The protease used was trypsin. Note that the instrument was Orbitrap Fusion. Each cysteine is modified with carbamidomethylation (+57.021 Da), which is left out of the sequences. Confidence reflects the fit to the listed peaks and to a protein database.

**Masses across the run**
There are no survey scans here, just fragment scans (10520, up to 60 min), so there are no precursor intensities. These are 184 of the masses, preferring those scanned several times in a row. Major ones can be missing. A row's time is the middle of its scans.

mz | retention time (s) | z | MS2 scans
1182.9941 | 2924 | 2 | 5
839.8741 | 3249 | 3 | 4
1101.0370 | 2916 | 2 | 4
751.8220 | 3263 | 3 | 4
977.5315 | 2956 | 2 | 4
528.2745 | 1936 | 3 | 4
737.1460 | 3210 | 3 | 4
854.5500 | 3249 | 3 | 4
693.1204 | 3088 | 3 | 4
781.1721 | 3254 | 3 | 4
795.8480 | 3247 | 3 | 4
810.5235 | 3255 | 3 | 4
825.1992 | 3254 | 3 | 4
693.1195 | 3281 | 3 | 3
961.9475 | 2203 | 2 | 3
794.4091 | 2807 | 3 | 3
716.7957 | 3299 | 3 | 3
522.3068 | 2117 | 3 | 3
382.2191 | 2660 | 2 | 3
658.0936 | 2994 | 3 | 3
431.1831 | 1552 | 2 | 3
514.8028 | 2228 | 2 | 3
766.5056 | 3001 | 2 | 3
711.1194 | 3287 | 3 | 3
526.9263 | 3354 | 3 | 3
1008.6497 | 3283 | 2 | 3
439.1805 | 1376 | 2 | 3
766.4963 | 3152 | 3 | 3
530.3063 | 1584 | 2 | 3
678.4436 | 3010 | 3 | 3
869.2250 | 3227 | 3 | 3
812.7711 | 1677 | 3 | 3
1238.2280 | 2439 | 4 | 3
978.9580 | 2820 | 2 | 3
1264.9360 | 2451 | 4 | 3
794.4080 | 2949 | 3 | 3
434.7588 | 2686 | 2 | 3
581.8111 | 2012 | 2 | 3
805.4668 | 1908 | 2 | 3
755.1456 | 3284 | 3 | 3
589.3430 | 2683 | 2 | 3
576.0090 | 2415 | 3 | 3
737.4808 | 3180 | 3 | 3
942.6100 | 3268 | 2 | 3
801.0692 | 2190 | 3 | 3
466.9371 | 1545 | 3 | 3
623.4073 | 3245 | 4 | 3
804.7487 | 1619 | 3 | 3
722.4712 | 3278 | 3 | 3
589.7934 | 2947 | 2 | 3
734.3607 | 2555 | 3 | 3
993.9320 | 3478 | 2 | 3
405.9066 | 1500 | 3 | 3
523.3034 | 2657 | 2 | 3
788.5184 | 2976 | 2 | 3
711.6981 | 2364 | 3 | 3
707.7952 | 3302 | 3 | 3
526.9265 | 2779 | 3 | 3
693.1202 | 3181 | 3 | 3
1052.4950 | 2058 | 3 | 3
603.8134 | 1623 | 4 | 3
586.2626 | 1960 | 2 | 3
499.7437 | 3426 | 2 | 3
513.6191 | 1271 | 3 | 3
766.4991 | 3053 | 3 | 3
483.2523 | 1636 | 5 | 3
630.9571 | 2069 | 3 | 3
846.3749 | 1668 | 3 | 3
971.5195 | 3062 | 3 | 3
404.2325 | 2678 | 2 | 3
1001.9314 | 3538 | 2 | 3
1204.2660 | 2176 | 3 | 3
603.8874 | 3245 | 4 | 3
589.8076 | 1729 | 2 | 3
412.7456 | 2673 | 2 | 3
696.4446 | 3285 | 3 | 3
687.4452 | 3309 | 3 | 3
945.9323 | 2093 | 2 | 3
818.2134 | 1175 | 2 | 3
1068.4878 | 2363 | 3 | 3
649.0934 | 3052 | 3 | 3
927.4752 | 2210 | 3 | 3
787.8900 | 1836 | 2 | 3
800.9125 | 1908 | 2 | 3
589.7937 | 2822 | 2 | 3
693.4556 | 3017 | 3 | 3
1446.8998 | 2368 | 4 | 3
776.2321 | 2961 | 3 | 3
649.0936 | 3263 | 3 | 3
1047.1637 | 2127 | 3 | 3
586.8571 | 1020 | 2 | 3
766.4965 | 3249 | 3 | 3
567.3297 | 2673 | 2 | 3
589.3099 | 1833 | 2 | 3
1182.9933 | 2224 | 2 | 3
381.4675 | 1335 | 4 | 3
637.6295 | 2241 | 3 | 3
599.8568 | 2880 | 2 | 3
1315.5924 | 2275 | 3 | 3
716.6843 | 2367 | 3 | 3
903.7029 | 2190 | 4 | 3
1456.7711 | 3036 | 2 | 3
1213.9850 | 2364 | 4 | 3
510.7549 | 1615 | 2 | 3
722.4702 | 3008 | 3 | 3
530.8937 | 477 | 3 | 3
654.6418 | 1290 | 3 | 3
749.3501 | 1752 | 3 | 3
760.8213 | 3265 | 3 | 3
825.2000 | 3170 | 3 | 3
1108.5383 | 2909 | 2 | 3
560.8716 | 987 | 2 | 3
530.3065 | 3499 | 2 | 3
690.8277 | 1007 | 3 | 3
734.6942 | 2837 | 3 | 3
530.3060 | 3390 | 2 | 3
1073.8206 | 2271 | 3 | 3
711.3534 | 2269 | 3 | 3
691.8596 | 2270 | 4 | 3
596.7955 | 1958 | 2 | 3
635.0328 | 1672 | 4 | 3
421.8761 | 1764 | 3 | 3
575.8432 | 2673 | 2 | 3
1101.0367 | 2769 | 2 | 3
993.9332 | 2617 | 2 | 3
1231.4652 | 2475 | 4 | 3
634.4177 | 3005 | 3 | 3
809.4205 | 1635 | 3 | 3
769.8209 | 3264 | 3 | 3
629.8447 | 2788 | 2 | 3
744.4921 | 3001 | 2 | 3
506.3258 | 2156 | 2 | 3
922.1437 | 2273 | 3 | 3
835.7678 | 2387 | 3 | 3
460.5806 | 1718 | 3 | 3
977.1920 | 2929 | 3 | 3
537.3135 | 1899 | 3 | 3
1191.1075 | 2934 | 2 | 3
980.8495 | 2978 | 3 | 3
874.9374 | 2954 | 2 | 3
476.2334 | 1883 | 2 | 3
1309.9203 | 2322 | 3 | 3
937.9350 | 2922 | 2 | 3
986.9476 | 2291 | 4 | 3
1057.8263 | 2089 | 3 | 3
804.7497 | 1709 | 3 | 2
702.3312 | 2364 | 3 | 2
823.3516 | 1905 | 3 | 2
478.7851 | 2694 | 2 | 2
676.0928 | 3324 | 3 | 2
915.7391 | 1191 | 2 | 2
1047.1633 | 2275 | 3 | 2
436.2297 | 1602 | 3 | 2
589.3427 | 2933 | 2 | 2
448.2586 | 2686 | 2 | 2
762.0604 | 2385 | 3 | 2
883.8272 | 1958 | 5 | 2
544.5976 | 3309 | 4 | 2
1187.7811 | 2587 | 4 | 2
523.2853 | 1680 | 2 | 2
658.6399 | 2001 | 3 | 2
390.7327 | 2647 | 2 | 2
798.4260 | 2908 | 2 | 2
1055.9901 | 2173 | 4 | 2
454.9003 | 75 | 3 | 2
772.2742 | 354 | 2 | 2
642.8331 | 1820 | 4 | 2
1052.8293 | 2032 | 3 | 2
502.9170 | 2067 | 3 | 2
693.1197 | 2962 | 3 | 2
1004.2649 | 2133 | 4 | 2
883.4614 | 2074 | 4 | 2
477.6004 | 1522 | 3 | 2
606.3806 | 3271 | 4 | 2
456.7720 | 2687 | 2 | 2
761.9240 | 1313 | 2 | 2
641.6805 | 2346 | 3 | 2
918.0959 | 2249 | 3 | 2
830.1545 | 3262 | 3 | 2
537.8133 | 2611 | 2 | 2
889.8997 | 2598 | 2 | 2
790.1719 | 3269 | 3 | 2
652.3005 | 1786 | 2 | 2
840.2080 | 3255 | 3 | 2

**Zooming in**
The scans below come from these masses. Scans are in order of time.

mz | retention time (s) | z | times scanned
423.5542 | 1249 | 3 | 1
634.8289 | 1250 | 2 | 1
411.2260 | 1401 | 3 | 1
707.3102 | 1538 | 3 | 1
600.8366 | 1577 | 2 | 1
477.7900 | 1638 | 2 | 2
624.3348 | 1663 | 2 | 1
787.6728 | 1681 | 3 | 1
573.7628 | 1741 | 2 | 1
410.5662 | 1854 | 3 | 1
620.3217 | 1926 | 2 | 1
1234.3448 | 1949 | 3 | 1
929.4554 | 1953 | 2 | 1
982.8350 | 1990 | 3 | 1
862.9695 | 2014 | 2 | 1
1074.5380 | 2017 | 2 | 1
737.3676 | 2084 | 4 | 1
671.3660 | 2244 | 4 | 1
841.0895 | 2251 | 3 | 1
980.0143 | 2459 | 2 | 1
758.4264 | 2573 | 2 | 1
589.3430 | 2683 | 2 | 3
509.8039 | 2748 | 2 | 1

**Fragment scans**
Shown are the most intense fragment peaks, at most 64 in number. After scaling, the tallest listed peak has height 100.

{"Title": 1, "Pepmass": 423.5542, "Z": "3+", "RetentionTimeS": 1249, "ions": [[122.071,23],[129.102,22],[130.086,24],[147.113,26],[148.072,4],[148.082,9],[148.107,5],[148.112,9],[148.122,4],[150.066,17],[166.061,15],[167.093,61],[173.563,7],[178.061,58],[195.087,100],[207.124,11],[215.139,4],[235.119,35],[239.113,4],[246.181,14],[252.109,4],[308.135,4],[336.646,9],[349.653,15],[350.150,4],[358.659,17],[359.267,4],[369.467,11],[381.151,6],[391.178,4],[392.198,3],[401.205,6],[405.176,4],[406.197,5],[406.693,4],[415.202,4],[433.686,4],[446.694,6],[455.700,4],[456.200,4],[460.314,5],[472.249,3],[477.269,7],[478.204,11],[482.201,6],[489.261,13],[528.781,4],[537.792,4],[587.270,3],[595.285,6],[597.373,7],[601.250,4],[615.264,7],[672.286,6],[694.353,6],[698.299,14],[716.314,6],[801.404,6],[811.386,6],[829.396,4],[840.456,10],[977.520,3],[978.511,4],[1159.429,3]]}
What it could be:
1. GHPHNEHTLVK (confidence 99%)
Assigned peaks: y1-H2O at 129.102, y1-NH3 at 130.086, y1 at 147.113, a2 at 167.093, b2 at 195.087, int HP-CO at 207.124, int TL at 215.139, int HP at 235.119, int HT at 239.113, y2 at 246.181, int HN at 252.109, b6++ at 336.646, y3 at 359.267, int HNE at 381.151, b7++ at 405.176, b8-H2O++ at 446.694, b8++ at 455.700, b8++ M+1 at 456.200, y4 at 460.314, int PHNE at 478.204, int NEHT at 482.201, y8++ at 489.261, y9-H2O++ at 528.781, y9++ at 537.792, y5 at 597.373, int PHNEH at 615.264, b6 at 672.286, int PHNEHT at 716.314, y7 at 840.456, y8 at 977.520

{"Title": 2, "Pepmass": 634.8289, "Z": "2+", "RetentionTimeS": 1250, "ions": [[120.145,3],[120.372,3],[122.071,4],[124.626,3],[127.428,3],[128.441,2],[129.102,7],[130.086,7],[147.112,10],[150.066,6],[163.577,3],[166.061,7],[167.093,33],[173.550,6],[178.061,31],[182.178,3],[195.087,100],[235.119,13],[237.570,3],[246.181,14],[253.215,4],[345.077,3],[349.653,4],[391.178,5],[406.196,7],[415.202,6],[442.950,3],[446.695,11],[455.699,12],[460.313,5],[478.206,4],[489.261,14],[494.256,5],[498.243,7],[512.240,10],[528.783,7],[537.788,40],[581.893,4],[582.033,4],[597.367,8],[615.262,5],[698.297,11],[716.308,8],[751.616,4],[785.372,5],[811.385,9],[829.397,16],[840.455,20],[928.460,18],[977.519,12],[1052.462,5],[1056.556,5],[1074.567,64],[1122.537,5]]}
Same neutral mass as scan 1, at another charge and at about the same time. Recurring here: scan 1's y1, y2, y4, y5, y7, y8, y8++ and y9++.
What it could be:
1. GHPHNEHTLVK (confidence 99%)
Assigned peaks: y1-H2O at 129.102, y1-NH3 at 130.086, y1 at 147.112, a2 at 167.093, b2 at 195.087, int HP at 235.119, y2 at 246.181, b8-H2O++ at 446.695, b8++ at 455.699, y4 at 460.313, int PHNE at 478.206, y8++ at 489.261, b9++ at 512.240, y9-H2O++ at 528.783, y9++ at 537.788, y5 at 597.367, int PHNEH at 615.262, int PHNEHT at 716.308, y7 at 840.455, y8 at 977.519, y9-H2O at 1056.556, y9 at 1074.567, b10 at 1122.537

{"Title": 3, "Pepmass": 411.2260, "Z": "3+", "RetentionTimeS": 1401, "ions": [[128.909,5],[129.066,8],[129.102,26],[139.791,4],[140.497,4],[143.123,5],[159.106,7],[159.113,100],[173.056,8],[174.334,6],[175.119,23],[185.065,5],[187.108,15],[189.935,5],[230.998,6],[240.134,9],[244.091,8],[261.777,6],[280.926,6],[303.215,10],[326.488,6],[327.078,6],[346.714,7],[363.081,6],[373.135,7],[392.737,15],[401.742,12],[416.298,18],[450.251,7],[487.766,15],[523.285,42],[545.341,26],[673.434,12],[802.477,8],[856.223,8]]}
What it could be:
1. SVAGDEKELKR (confidence 99%)
Assigned peaks: int AG at 129.066, a2 at 159.113, int GD at 173.056, y1 at 175.119, b2 at 187.108, b3-H2O at 240.134, int AGD at 244.091, y2 at 303.215, int AGDE at 373.135, y6-H2O++ at 392.737, y6++ at 401.742, y3 at 416.298, y7-H2O++ at 450.251, y8++ at 487.766, y9++ at 523.285, y4 at 545.341, y5 at 673.434, y6 at 802.477

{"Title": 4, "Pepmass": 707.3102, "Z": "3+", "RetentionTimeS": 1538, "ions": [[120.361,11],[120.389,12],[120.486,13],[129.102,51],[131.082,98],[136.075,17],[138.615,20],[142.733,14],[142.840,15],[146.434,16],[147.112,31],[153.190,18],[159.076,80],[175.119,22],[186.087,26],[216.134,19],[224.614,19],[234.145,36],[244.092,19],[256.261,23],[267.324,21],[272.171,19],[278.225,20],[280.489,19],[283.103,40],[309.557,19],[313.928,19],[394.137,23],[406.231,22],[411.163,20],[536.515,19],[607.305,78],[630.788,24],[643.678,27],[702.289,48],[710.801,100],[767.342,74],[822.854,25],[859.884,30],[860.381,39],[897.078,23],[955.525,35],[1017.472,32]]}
What it could be:
1. SAENGQICNECHLSNTASK (confidence 99%)
Assigned peaks: y1-H2O at 129.102, a2 at 131.082, y1 at 147.112, b2 at 159.076, int GQ at 186.087, y2-H2O at 216.134, y2 at 234.145, int EN at 244.092, y4 at 406.231, y6 at 607.305, y11++ at 630.788, y12-NH3++ at 702.289, y12++ at 710.801, y13++ at 767.342, y14-NH3++ at 822.854, y15++ at 859.884, y15++ M+1 at 860.381, y9 at 1017.472

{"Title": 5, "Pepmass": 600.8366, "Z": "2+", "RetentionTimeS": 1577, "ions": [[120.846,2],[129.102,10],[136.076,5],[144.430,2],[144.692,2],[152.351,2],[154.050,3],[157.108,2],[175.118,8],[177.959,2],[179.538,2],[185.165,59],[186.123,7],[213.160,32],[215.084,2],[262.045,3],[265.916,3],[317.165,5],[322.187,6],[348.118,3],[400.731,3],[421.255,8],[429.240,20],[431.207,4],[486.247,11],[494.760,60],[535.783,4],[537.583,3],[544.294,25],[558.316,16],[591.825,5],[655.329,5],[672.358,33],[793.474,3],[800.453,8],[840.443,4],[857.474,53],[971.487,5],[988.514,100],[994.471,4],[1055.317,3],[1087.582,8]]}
What it could be:
1. IVMGKNHVFR (confidence 99%)
Assigned peaks: y1-H2O at 157.108, y1 at 175.118, a2 at 185.165, int GK at 186.123, b2 at 213.160, int MGK at 317.165, y2 at 322.187, y6++ at 400.731, y3 at 421.255, y7++ at 429.240, int MGKN at 431.207, y8-NH3++ at 486.247, y8++ at 494.760, y9-NH3++ at 535.783, y9++ at 544.294, y4 at 558.316, precursor-H2O++ at 591.825, y5-NH3 at 655.329, y5 at 672.358, y6 at 800.453, y7-NH3 at 840.443, y7 at 857.474, y8-NH3 at 971.487, y8 at 988.514, y9 at 1087.582

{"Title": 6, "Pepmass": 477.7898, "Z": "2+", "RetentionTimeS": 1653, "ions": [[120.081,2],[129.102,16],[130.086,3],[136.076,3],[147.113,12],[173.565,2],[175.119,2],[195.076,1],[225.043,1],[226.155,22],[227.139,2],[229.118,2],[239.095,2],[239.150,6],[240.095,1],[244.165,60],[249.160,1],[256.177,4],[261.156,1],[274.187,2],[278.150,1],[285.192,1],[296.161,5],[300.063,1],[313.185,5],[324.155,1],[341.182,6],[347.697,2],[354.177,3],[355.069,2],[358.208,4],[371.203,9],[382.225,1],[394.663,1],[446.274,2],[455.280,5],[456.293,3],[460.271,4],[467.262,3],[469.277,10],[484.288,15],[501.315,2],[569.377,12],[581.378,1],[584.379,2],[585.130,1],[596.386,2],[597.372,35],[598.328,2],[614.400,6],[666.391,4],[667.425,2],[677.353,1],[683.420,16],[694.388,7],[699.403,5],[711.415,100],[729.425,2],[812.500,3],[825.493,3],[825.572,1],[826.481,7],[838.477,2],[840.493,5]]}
What it could be:
1. VRDLLNPK (confidence 99%)
Assigned peaks: y1-H2O at 129.102, y1-NH3 at 130.086, y1 at 147.113, y2-H2O at 226.155, y2-NH3 at 227.139, int DL at 229.118, b2-NH3 at 239.150, y2 at 244.165, b2 at 256.177, y3-NH3 at 341.182, b6-NH3++ at 347.697, b3-NH3 at 354.177, y3 at 358.208, b3 at 371.203, a4 at 456.293, b4-NH3 at 467.262, precursor-NH3++ at 469.277, b4 at 484.288, a5 at 569.377, y5 at 584.379, b5 at 597.372, a6 at 683.420, b6-NH3 at 694.388, y6 at 699.403, b6 at 711.415, y7-NH3 at 838.477

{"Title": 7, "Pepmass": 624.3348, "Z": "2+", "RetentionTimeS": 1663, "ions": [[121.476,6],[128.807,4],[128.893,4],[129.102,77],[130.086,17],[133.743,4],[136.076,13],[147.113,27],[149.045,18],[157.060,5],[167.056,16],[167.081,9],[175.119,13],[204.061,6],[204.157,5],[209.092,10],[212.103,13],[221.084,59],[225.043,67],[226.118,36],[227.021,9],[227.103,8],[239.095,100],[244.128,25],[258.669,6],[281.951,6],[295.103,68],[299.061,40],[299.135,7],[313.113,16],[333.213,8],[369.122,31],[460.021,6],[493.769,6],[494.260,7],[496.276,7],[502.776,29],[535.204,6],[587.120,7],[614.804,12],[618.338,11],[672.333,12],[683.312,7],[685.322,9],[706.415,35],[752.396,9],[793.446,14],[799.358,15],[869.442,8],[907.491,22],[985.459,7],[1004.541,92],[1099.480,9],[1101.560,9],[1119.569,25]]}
What it could be:
1. KDPNSPLYSVK (confidence 99%)
Assigned peaks: y1-H2O at 129.102, y1-NH3 at 130.086, imm Y at 136.076, y1 at 147.113, b2-H2O at 226.118, b2-NH3 at 227.103, b2 at 244.128, int PNS at 299.135, y3 at 333.213, y9-H2O++ at 493.769, y9-NH3++ at 494.260, y4 at 496.276, y9++ at 502.776, int PNSPLY at 672.333, y6 at 706.415, b7 at 752.396, y7 at 793.446, y8 at 907.491, b9-NH3 at 985.459, y9 at 1004.541, b10 at 1101.560, y10 at 1119.569

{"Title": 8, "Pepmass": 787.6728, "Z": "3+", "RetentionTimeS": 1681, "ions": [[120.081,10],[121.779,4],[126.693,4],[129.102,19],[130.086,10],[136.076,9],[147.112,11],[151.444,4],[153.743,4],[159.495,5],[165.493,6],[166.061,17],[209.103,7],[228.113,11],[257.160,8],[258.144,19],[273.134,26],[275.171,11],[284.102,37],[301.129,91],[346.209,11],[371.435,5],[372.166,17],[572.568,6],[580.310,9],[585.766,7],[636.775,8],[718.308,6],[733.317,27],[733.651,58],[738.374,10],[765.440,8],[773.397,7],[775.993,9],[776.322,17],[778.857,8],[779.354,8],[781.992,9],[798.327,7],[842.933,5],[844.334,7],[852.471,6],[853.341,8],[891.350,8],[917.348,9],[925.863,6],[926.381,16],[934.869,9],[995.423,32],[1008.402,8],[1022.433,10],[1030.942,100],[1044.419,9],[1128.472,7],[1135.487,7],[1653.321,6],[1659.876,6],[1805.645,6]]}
What it could be:
1. YHAGERPYVCSDCGESFAQK (confidence 99%)
Assigned peaks: imm F at 120.081, y1-H2O at 129.102, y1-NH3 at 130.086, imm Y at 136.076, y1 at 147.112, int HA at 209.103, y2-H2O at 257.160, y2-NH3 at 258.144, a2 at 273.134, y2 at 275.171, b2 at 301.129, y3 at 346.209, b3 at 372.166, y5 at 580.310, b12++ at 718.308, y19+++ at 733.317, y19+++ M+1 at 733.651, precursor-NH3+++ at 781.992, b13++ at 798.327, b15++ at 891.350, b16-H2O++ at 925.863, b16++ at 934.869, y17++ at 995.423, b17++ at 1008.402, y18-NH3++ at 1022.433, y18++ at 1030.942

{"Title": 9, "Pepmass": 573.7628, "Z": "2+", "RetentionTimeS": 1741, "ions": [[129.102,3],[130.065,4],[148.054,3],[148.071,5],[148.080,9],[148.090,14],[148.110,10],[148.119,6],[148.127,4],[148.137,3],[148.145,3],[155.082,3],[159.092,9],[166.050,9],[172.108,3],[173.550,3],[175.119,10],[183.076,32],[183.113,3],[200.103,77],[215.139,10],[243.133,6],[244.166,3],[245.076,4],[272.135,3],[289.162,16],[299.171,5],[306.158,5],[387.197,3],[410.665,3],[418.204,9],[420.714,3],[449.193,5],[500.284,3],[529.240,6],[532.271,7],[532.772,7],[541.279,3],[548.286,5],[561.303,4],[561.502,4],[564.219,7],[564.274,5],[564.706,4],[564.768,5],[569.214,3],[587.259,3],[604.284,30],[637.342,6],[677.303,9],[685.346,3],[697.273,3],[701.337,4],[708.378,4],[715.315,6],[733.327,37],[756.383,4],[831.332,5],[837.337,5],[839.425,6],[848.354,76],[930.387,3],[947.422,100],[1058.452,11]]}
What it could be:
1. AQVDEWENR (confidence 99%)
Assigned peaks: imm W at 159.092, a2 at 172.108, y1 at 175.119, b2-NH3 at 183.076, b2 at 200.103, int DE at 245.076, y2-NH3 at 272.135, y2 at 289.162, b3 at 299.171, y3 at 418.204, y8-H2O++ at 529.240, y4-NH3 at 587.259, y4 at 604.284, y5-H2O at 715.315, y5 at 733.327, y6-NH3 at 831.332, y6 at 848.354, y7-NH3 at 930.387, y7 at 947.422, y8-NH3 at 1058.452

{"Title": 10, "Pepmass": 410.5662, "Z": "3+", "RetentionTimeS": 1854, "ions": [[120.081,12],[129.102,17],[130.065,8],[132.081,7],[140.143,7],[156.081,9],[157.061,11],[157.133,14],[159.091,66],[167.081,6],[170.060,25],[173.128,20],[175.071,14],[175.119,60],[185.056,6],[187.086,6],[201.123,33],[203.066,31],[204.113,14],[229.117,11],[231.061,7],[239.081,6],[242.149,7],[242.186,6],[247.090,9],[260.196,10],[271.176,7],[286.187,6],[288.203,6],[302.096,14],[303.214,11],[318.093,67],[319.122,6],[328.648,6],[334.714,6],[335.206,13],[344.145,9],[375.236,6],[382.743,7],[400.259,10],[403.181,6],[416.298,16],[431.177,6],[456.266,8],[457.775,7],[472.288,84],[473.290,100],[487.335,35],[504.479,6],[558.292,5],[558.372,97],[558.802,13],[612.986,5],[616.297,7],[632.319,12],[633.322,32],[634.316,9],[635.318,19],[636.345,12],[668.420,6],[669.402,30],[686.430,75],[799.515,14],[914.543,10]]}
What it could be:
1. LSDDLQAALKR (confidence 99%)
Assigned peaks: a2 at 173.128, y1 at 175.119, b2 at 201.123, y5-NH3++ at 271.176, y2-NH3 at 286.187, y2 at 303.214, int SDD at 318.093, y6-NH3++ at 335.206, int DDL at 344.145, y7++ at 400.259, a4 at 403.181, y3 at 416.298, b4 at 431.177, y8++ at 457.775, y4 at 487.335, y5 at 558.372, y10++ at 558.802, y6-NH3 at 669.402, y6 at 686.430, y7 at 799.515, y8 at 914.543

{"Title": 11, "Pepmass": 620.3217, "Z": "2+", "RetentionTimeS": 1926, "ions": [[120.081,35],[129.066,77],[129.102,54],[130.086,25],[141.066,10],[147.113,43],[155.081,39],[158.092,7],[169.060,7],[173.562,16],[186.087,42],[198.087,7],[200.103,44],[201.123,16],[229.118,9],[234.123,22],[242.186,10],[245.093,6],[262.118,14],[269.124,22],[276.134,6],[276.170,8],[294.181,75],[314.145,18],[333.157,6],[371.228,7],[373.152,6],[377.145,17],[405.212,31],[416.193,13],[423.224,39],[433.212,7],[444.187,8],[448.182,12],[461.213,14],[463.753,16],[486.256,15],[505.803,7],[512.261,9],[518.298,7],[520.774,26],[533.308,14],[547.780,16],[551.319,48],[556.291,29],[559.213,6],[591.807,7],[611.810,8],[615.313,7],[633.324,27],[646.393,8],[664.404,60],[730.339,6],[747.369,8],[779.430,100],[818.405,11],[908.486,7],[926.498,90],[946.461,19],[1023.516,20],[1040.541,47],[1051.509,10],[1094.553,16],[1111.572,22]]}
What it could be:
1. GAANFDIKEFK (confidence 99%)
Assigned peaks: imm F at 120.081, b2 at 129.066, y1-H2O at 129.102, y1-NH3 at 130.086, y1 at 147.113, int AN-CO at 158.092, int AN at 186.087, b3 at 200.103, int DI-CO at 201.123, int DI at 229.118, int NF-CO at 234.123, int IK at 242.186, int NF at 262.118, y2-H2O at 276.170, y2 at 294.181, b4 at 314.145, int ANF at 333.157, int IKE at 371.228, int NFD at 377.145, y3-H2O at 405.212, y3 at 423.224, b5-NH3 at 444.187, int ANFD at 448.182, b5 at 461.213, y7++ at 463.753, int DIKE at 486.256, y8-NH3++ at 512.261, int IKEF at 518.298, y8++ at 520.774, y4-H2O at 533.308, y9-NH3++ at 547.780, y4 at 551.319, y9++ at 556.291, b6-NH3 at 559.213, y10++ at 591.807, precursor-NH3++ at 611.810, y5-H2O at 646.393, y5 at 664.404, y6 at 779.430, y7-H2O at 908.486, y7 at 926.498, b9 at 946.461, y8-NH3 at 1023.516, y8 at 1040.541, y9-NH3 at 1094.553, y9 at 1111.572

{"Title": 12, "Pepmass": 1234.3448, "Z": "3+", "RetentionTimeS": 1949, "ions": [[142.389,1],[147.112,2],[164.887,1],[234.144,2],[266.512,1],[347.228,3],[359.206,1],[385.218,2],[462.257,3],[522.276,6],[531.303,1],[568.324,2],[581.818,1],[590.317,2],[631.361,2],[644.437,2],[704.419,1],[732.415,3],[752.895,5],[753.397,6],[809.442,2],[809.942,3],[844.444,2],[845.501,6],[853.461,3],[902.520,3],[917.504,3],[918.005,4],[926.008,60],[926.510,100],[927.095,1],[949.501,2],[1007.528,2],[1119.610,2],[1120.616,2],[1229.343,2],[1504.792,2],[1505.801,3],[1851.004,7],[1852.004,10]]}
What it could be: no reliable match

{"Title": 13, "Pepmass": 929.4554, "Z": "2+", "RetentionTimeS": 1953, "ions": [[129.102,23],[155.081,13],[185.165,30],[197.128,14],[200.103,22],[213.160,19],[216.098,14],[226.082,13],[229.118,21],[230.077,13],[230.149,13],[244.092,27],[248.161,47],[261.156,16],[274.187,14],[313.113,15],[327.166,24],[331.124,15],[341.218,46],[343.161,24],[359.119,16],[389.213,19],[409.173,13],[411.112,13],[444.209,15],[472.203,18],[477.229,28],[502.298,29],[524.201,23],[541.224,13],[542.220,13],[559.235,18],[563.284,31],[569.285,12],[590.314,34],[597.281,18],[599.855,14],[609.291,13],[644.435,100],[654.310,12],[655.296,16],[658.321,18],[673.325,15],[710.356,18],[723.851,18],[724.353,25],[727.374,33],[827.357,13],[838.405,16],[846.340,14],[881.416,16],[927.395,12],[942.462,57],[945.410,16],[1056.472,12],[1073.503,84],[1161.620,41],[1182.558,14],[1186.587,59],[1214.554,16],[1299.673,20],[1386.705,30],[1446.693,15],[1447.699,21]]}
What it could be:
1. LDNESLIMSQHLNDTK (confidence 99%)
Assigned peaks: y1-H2O at 129.102, b2 at 229.118, y2-H2O at 230.149, y2 at 248.161, int NES-H2O at 313.113, int NES at 331.124, b3 at 343.161, int DNE at 359.119, a4 at 444.209, b4 at 472.203, y4 at 477.229, b5-H2O at 541.224, b5 at 559.235, y5 at 590.314, b6-H2O at 654.310, b6-NH3 at 655.296, y6 at 727.374, y7-NH3 at 838.405, y8 at 942.462, y9-NH3 at 1056.472, y9 at 1073.503, y10 at 1186.587, y11 at 1299.673, y12 at 1386.705

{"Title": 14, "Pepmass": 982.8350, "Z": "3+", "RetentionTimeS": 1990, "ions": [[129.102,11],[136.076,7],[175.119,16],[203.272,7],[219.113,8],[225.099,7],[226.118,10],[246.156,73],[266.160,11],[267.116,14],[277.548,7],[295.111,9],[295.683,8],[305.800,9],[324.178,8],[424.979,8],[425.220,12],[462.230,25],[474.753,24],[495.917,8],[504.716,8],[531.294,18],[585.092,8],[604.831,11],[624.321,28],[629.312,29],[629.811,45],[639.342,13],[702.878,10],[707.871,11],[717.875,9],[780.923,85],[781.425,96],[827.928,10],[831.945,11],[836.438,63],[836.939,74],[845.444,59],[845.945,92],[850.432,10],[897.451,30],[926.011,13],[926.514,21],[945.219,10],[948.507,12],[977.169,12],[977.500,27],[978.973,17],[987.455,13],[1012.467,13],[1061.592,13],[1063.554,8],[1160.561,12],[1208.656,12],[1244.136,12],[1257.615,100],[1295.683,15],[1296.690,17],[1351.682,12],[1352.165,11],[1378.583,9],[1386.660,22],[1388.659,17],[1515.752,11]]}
What it could be:
1. RASHTAPQVLFSHKEPPLELMDTDAR (confidence 99%)
Assigned peaks: y1 at 175.119, int SH at 225.099, int PQ at 226.118, y2 at 246.156, int HK at 266.160, b8++ at 425.220, y4 at 462.230, b9++ at 474.753, b10++ at 531.294, b11++ at 604.831, b6 at 624.321, y11++ at 629.312, b12-H2O++ at 639.342, b13-H2O++ at 707.871, b14++ at 780.923, b14++ M+1 at 781.425, b15-H2O++ at 836.438, b15-NH3++ at 836.939, b15++ at 845.444, b15++ M+1 at 845.945, b9 at 948.507, precursor-NH3+++ at 977.169, precursor-NH3+++ M+1 at 977.500, b10 at 1061.592, b19++ at 1063.554, y10 at 1160.561, b11 at 1208.656, y11 at 1257.615, b12 at 1295.683, b12 M+1 at 1296.690, y12 at 1386.660

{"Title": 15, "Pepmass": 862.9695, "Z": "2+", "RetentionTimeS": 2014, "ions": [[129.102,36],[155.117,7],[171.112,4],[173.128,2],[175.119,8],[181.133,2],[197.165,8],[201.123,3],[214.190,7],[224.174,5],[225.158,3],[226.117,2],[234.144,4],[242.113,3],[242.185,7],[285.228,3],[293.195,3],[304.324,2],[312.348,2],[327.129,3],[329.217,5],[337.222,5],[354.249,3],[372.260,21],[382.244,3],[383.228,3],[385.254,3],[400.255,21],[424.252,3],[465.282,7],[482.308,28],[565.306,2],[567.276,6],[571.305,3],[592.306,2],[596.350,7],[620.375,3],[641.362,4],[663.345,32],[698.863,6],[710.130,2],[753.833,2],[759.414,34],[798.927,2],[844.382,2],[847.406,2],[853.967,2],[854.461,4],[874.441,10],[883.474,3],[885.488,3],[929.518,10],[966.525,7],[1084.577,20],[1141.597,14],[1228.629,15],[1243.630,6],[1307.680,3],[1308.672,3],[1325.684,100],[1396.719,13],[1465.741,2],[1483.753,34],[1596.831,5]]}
What it could be:
1. KISAPSGPLDYNPPLR (confidence 99%)
Assigned peaks: int IS-CO at 173.128, y1 at 175.119, int IS at 201.123, a2 at 214.190, b2-H2O at 224.174, b2-NH3 at 225.158, int PSG at 242.113, b2 at 242.185, b3 at 329.217, a4 at 372.260, b4-H2O at 382.244, b4-NH3 at 383.228, y3 at 385.254, b4 at 400.255, y4-NH3 at 465.282, y4 at 482.308, int PSGPLD at 567.276, y10++ at 571.305, y5 at 596.350, b7 at 641.362, y12++ at 663.345, y13++ at 698.863, y6 at 759.414, y15++ at 798.927, precursor-H2O++ at 853.967, precursor-NH3++ at 854.461, y7 at 874.441, b10 at 966.525, y9 at 1084.577, y10 at 1141.597, y11 at 1228.629, b12 at 1243.630, y12-H2O at 1307.680, y12 at 1325.684, y13 at 1396.719, y14-H2O at 1465.741, y14 at 1483.753, y15 at 1596.831

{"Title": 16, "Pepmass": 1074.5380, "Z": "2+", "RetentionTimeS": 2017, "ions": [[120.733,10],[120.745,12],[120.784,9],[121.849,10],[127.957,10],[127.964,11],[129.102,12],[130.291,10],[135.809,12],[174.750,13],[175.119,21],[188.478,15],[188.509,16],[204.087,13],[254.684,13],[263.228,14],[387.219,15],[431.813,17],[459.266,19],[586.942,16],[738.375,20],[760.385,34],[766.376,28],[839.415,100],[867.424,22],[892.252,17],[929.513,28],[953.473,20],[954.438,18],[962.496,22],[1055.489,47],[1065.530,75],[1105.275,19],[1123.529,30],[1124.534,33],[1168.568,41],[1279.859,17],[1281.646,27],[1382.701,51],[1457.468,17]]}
What it could be:
1. LEGSELHTLITDHNELGGGR (confidence 99%)
Assigned peaks: y1 at 175.119, y5 at 459.266, a7 at 738.375, y14++ at 760.385, b7 at 766.376, y8 at 839.415, b8 at 867.424, y18++ at 953.473, y9 at 954.438, b9-H2O at 962.496, y10 at 1055.489, precursor-H2O++ at 1065.530, y11 at 1168.568, y12 at 1281.646, y13 at 1382.701

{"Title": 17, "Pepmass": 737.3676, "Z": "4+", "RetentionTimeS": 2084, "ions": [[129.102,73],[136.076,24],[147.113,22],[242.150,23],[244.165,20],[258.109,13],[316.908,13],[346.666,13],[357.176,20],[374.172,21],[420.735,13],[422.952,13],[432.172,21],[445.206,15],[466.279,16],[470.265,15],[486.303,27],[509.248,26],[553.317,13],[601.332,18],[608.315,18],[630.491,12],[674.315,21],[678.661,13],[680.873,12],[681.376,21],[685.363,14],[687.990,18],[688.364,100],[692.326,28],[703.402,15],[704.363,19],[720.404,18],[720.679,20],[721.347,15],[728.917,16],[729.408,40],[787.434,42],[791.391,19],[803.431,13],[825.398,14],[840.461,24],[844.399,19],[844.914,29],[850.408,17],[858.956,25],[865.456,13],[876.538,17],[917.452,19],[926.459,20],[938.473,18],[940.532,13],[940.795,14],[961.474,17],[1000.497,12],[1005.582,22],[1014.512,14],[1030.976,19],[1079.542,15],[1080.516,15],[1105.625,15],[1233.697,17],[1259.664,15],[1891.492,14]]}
What it could be:
1. KFEDATVQADMKHWPFEVVSDGGKPK (confidence 90%)
Assigned peaks: y1-H2O at 129.102, y1 at 147.113, y2 at 244.165, b6++ at 346.666, int PFE at 374.172, y5 at 486.303, y6 at 601.332, b6-H2O at 674.315, y7 at 688.364, b6 at 692.326, b18+++ at 720.679, y8 at 787.434, b7 at 791.391, b14++ at 844.399, y18++ at 1014.512, b17++ at 1030.976, b18++ at 1080.516, y12 at 1259.664

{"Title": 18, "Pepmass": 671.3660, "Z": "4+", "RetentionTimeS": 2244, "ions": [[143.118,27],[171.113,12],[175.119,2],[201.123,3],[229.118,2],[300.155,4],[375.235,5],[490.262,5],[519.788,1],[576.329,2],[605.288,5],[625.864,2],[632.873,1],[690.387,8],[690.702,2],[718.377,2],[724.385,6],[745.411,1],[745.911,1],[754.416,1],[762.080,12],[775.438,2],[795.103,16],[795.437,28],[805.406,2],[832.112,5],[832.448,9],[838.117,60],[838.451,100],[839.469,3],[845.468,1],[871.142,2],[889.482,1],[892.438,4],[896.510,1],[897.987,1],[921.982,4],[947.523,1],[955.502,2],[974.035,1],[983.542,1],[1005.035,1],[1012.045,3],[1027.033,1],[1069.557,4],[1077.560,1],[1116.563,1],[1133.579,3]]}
What it could be:
1. AVEVLTARPILRDDQISSLDDISR (confidence 99%)
Assigned peaks: a2 at 143.118, b2 at 171.113, y1 at 175.119, int IS at 201.123, int VE at 229.118, b3 at 300.155, y3 at 375.235, y4 at 490.262, y5 at 605.288, y18+++ at 690.702, y6 at 718.377, y19+++ at 724.385, y20+++ at 762.080, b14++ at 775.438, y21+++ at 795.103, y21+++ M+1 at 795.437, y7 at 805.406, y22+++ at 838.117, y22+++ M+1 at 838.451, b15++ at 839.469, y23+++ at 871.142, y8 at 892.438, y16++ at 921.982, b18-H2O++ at 974.035, y18-NH3++ at 1027.033, y19-NH3++ at 1077.560, y10-NH3 at 1116.563, y10 at 1133.579

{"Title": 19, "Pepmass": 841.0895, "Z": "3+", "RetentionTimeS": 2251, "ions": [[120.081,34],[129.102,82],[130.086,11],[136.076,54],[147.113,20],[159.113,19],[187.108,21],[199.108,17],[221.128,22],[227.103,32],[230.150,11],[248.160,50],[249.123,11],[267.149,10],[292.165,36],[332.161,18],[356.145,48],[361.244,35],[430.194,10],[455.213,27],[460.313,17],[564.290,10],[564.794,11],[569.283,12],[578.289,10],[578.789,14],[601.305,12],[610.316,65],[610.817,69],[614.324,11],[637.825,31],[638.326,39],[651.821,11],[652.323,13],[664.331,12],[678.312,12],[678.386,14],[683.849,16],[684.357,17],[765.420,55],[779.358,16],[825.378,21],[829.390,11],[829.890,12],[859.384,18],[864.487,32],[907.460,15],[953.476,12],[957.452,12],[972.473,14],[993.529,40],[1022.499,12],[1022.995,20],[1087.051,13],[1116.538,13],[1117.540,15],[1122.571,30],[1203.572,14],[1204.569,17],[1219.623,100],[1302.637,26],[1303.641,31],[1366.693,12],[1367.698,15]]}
What it could be:
1. VSYKGEDKTFFPEEVSSMVLTK (confidence 99%)
Assigned peaks: imm F at 120.081, y1-H2O at 129.102, y1-NH3 at 130.086, imm Y at 136.076, y1 at 147.113, a2 at 159.113, b2 at 187.108, int PE-CO at 199.108, int TF-CO at 221.128, int PE at 227.103, y2-H2O at 230.150, y2 at 248.160, int TF at 249.123, int YK at 292.165, b3-H2O at 332.161, int PEE at 356.145, y3 at 361.244, int KGED at 430.194, int PEEV at 455.213, y4 at 460.313, b10-H2O++ at 569.283, b10++ at 578.289, b10++ M+1 at 578.789, y11-H2O++ at 601.305, y11++ at 610.316, y11++ M+1 at 610.817, b11++ at 651.821, b11++ M+1 at 652.323, b6 at 664.331, y6 at 678.386, y12++ at 683.849, y12++ M+1 at 684.357, y7 at 765.420, b7 at 779.358, b14++ at 829.390, b14++ M+1 at 829.890, y8 at 864.487, b8 at 907.460, b17-NH3++ at 957.452, y9 at 993.529, y18++ at 1022.499, y18++ M+1 at 1022.995, y10 at 1122.571, y11 at 1219.623, b11 at 1302.637, b11 M+1 at 1303.641, y12 at 1366.693, y12 M+1 at 1367.698

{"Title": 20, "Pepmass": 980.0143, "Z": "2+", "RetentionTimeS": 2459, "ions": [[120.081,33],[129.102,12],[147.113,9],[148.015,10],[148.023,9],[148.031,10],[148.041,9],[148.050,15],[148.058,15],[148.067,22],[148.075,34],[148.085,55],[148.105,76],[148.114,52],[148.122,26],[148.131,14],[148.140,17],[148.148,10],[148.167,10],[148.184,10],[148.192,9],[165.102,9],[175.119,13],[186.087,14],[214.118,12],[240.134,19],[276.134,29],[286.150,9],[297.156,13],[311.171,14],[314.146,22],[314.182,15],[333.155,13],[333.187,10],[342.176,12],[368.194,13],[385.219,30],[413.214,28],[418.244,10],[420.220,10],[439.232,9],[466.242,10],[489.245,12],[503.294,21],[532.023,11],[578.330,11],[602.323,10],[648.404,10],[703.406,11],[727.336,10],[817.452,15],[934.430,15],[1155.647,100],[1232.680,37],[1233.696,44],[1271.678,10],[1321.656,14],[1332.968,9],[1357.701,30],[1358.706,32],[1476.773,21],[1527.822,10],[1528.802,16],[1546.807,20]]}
What it could be:
1. GVFQGISDPQINSLSQLR (confidence 85%)
Assigned peaks: imm F at 120.081, a2 at 129.102, y1 at 175.119, b3-H2O at 286.150, int FQG at 333.155, b5 at 489.245, y4 at 503.294, y10++ at 578.330, b6 at 602.323, y6 at 703.406, y7 at 817.452, y10 at 1155.647, y12 at 1357.701, y12 M+1 at 1358.706, y14 at 1527.822

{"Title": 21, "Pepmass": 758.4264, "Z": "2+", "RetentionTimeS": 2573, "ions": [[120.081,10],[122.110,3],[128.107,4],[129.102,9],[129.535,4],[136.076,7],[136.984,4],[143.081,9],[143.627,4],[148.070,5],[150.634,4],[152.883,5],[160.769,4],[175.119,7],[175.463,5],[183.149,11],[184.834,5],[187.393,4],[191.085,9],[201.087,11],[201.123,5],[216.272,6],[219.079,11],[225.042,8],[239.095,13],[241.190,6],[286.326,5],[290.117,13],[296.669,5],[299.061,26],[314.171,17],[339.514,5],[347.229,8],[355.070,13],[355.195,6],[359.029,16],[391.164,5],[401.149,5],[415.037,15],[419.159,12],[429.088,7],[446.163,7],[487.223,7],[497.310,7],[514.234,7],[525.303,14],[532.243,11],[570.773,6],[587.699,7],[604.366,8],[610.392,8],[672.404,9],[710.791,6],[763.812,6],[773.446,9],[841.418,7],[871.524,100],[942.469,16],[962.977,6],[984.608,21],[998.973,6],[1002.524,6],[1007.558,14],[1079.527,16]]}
What it could be:
1. SMAELLPGLSGILSK (confidence 99%)
Assigned peaks: y1-H2O at 129.102, a2 at 191.085, b2 at 219.079, b3 at 290.117, int AEL at 314.171, y3 at 347.229, int PGLS at 355.195, a4 at 391.164, b4-H2O at 401.149, b4 at 419.159, b5-H2O at 514.234, int PGLSGI at 525.303, b5 at 532.243, y6 at 604.366, y9 at 871.524, y10 at 984.608

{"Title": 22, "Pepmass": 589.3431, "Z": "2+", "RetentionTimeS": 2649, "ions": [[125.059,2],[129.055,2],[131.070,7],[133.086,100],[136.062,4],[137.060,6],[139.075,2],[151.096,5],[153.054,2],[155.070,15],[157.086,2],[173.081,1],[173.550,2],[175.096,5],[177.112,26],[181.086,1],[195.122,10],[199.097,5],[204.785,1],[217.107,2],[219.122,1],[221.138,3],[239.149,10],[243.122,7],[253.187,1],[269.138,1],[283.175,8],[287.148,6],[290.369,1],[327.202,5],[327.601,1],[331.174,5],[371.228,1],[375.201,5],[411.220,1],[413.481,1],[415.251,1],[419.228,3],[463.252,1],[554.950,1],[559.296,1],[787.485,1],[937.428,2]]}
What it could be: no confident match

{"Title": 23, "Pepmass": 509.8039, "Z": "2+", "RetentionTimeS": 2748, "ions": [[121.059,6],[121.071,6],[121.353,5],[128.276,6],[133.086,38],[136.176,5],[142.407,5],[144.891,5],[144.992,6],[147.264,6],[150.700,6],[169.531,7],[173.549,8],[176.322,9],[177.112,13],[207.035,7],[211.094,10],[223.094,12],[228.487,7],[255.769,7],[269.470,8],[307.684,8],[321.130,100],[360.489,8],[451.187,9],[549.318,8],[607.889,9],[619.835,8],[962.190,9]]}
What it could be: unknown

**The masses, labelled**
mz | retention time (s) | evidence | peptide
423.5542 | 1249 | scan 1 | GHPHNEHTLVK
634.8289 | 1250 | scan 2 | GHPHNEHTLVK
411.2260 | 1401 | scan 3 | SVAGDEKELKR
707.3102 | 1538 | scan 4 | SAENGQICNECHLSNTASK
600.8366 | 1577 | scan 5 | IVMGKNHVFR
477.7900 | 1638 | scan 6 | VRDLLNPK
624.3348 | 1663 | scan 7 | KDPNSPLYSVK
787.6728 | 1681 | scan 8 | YHAGERPYVCSDCGESFAQK
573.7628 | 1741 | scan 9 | AQVDEWENR
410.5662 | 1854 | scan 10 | LSDDLQAALKR
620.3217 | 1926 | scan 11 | GAANFDIKEFK
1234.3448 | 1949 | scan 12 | unassigned
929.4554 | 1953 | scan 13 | LDNESLIMSQHLNDTK
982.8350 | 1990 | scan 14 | RASHTAPQVLFSHKEPPLELMDTDAR
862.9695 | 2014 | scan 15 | KISAPSGPLDYNPPLR
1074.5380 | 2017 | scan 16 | LEGSELHTLITDHNELGGGR
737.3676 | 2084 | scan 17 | KFEDATVQADMKHWPFEVVSDGGKPK
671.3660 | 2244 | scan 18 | AVEVLTARPILRDDQISSLDDISR
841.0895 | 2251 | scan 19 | VSYKGEDKTFFPEEVSSMVLTK
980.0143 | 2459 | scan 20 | GVFQGISDPQINSLSQLR
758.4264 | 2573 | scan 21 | SMAELLPGLSGILSK
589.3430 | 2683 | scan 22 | likely an ethoxylated polymer, one of a series 44.026 Da apart in neutral mass
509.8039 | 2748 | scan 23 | unassigned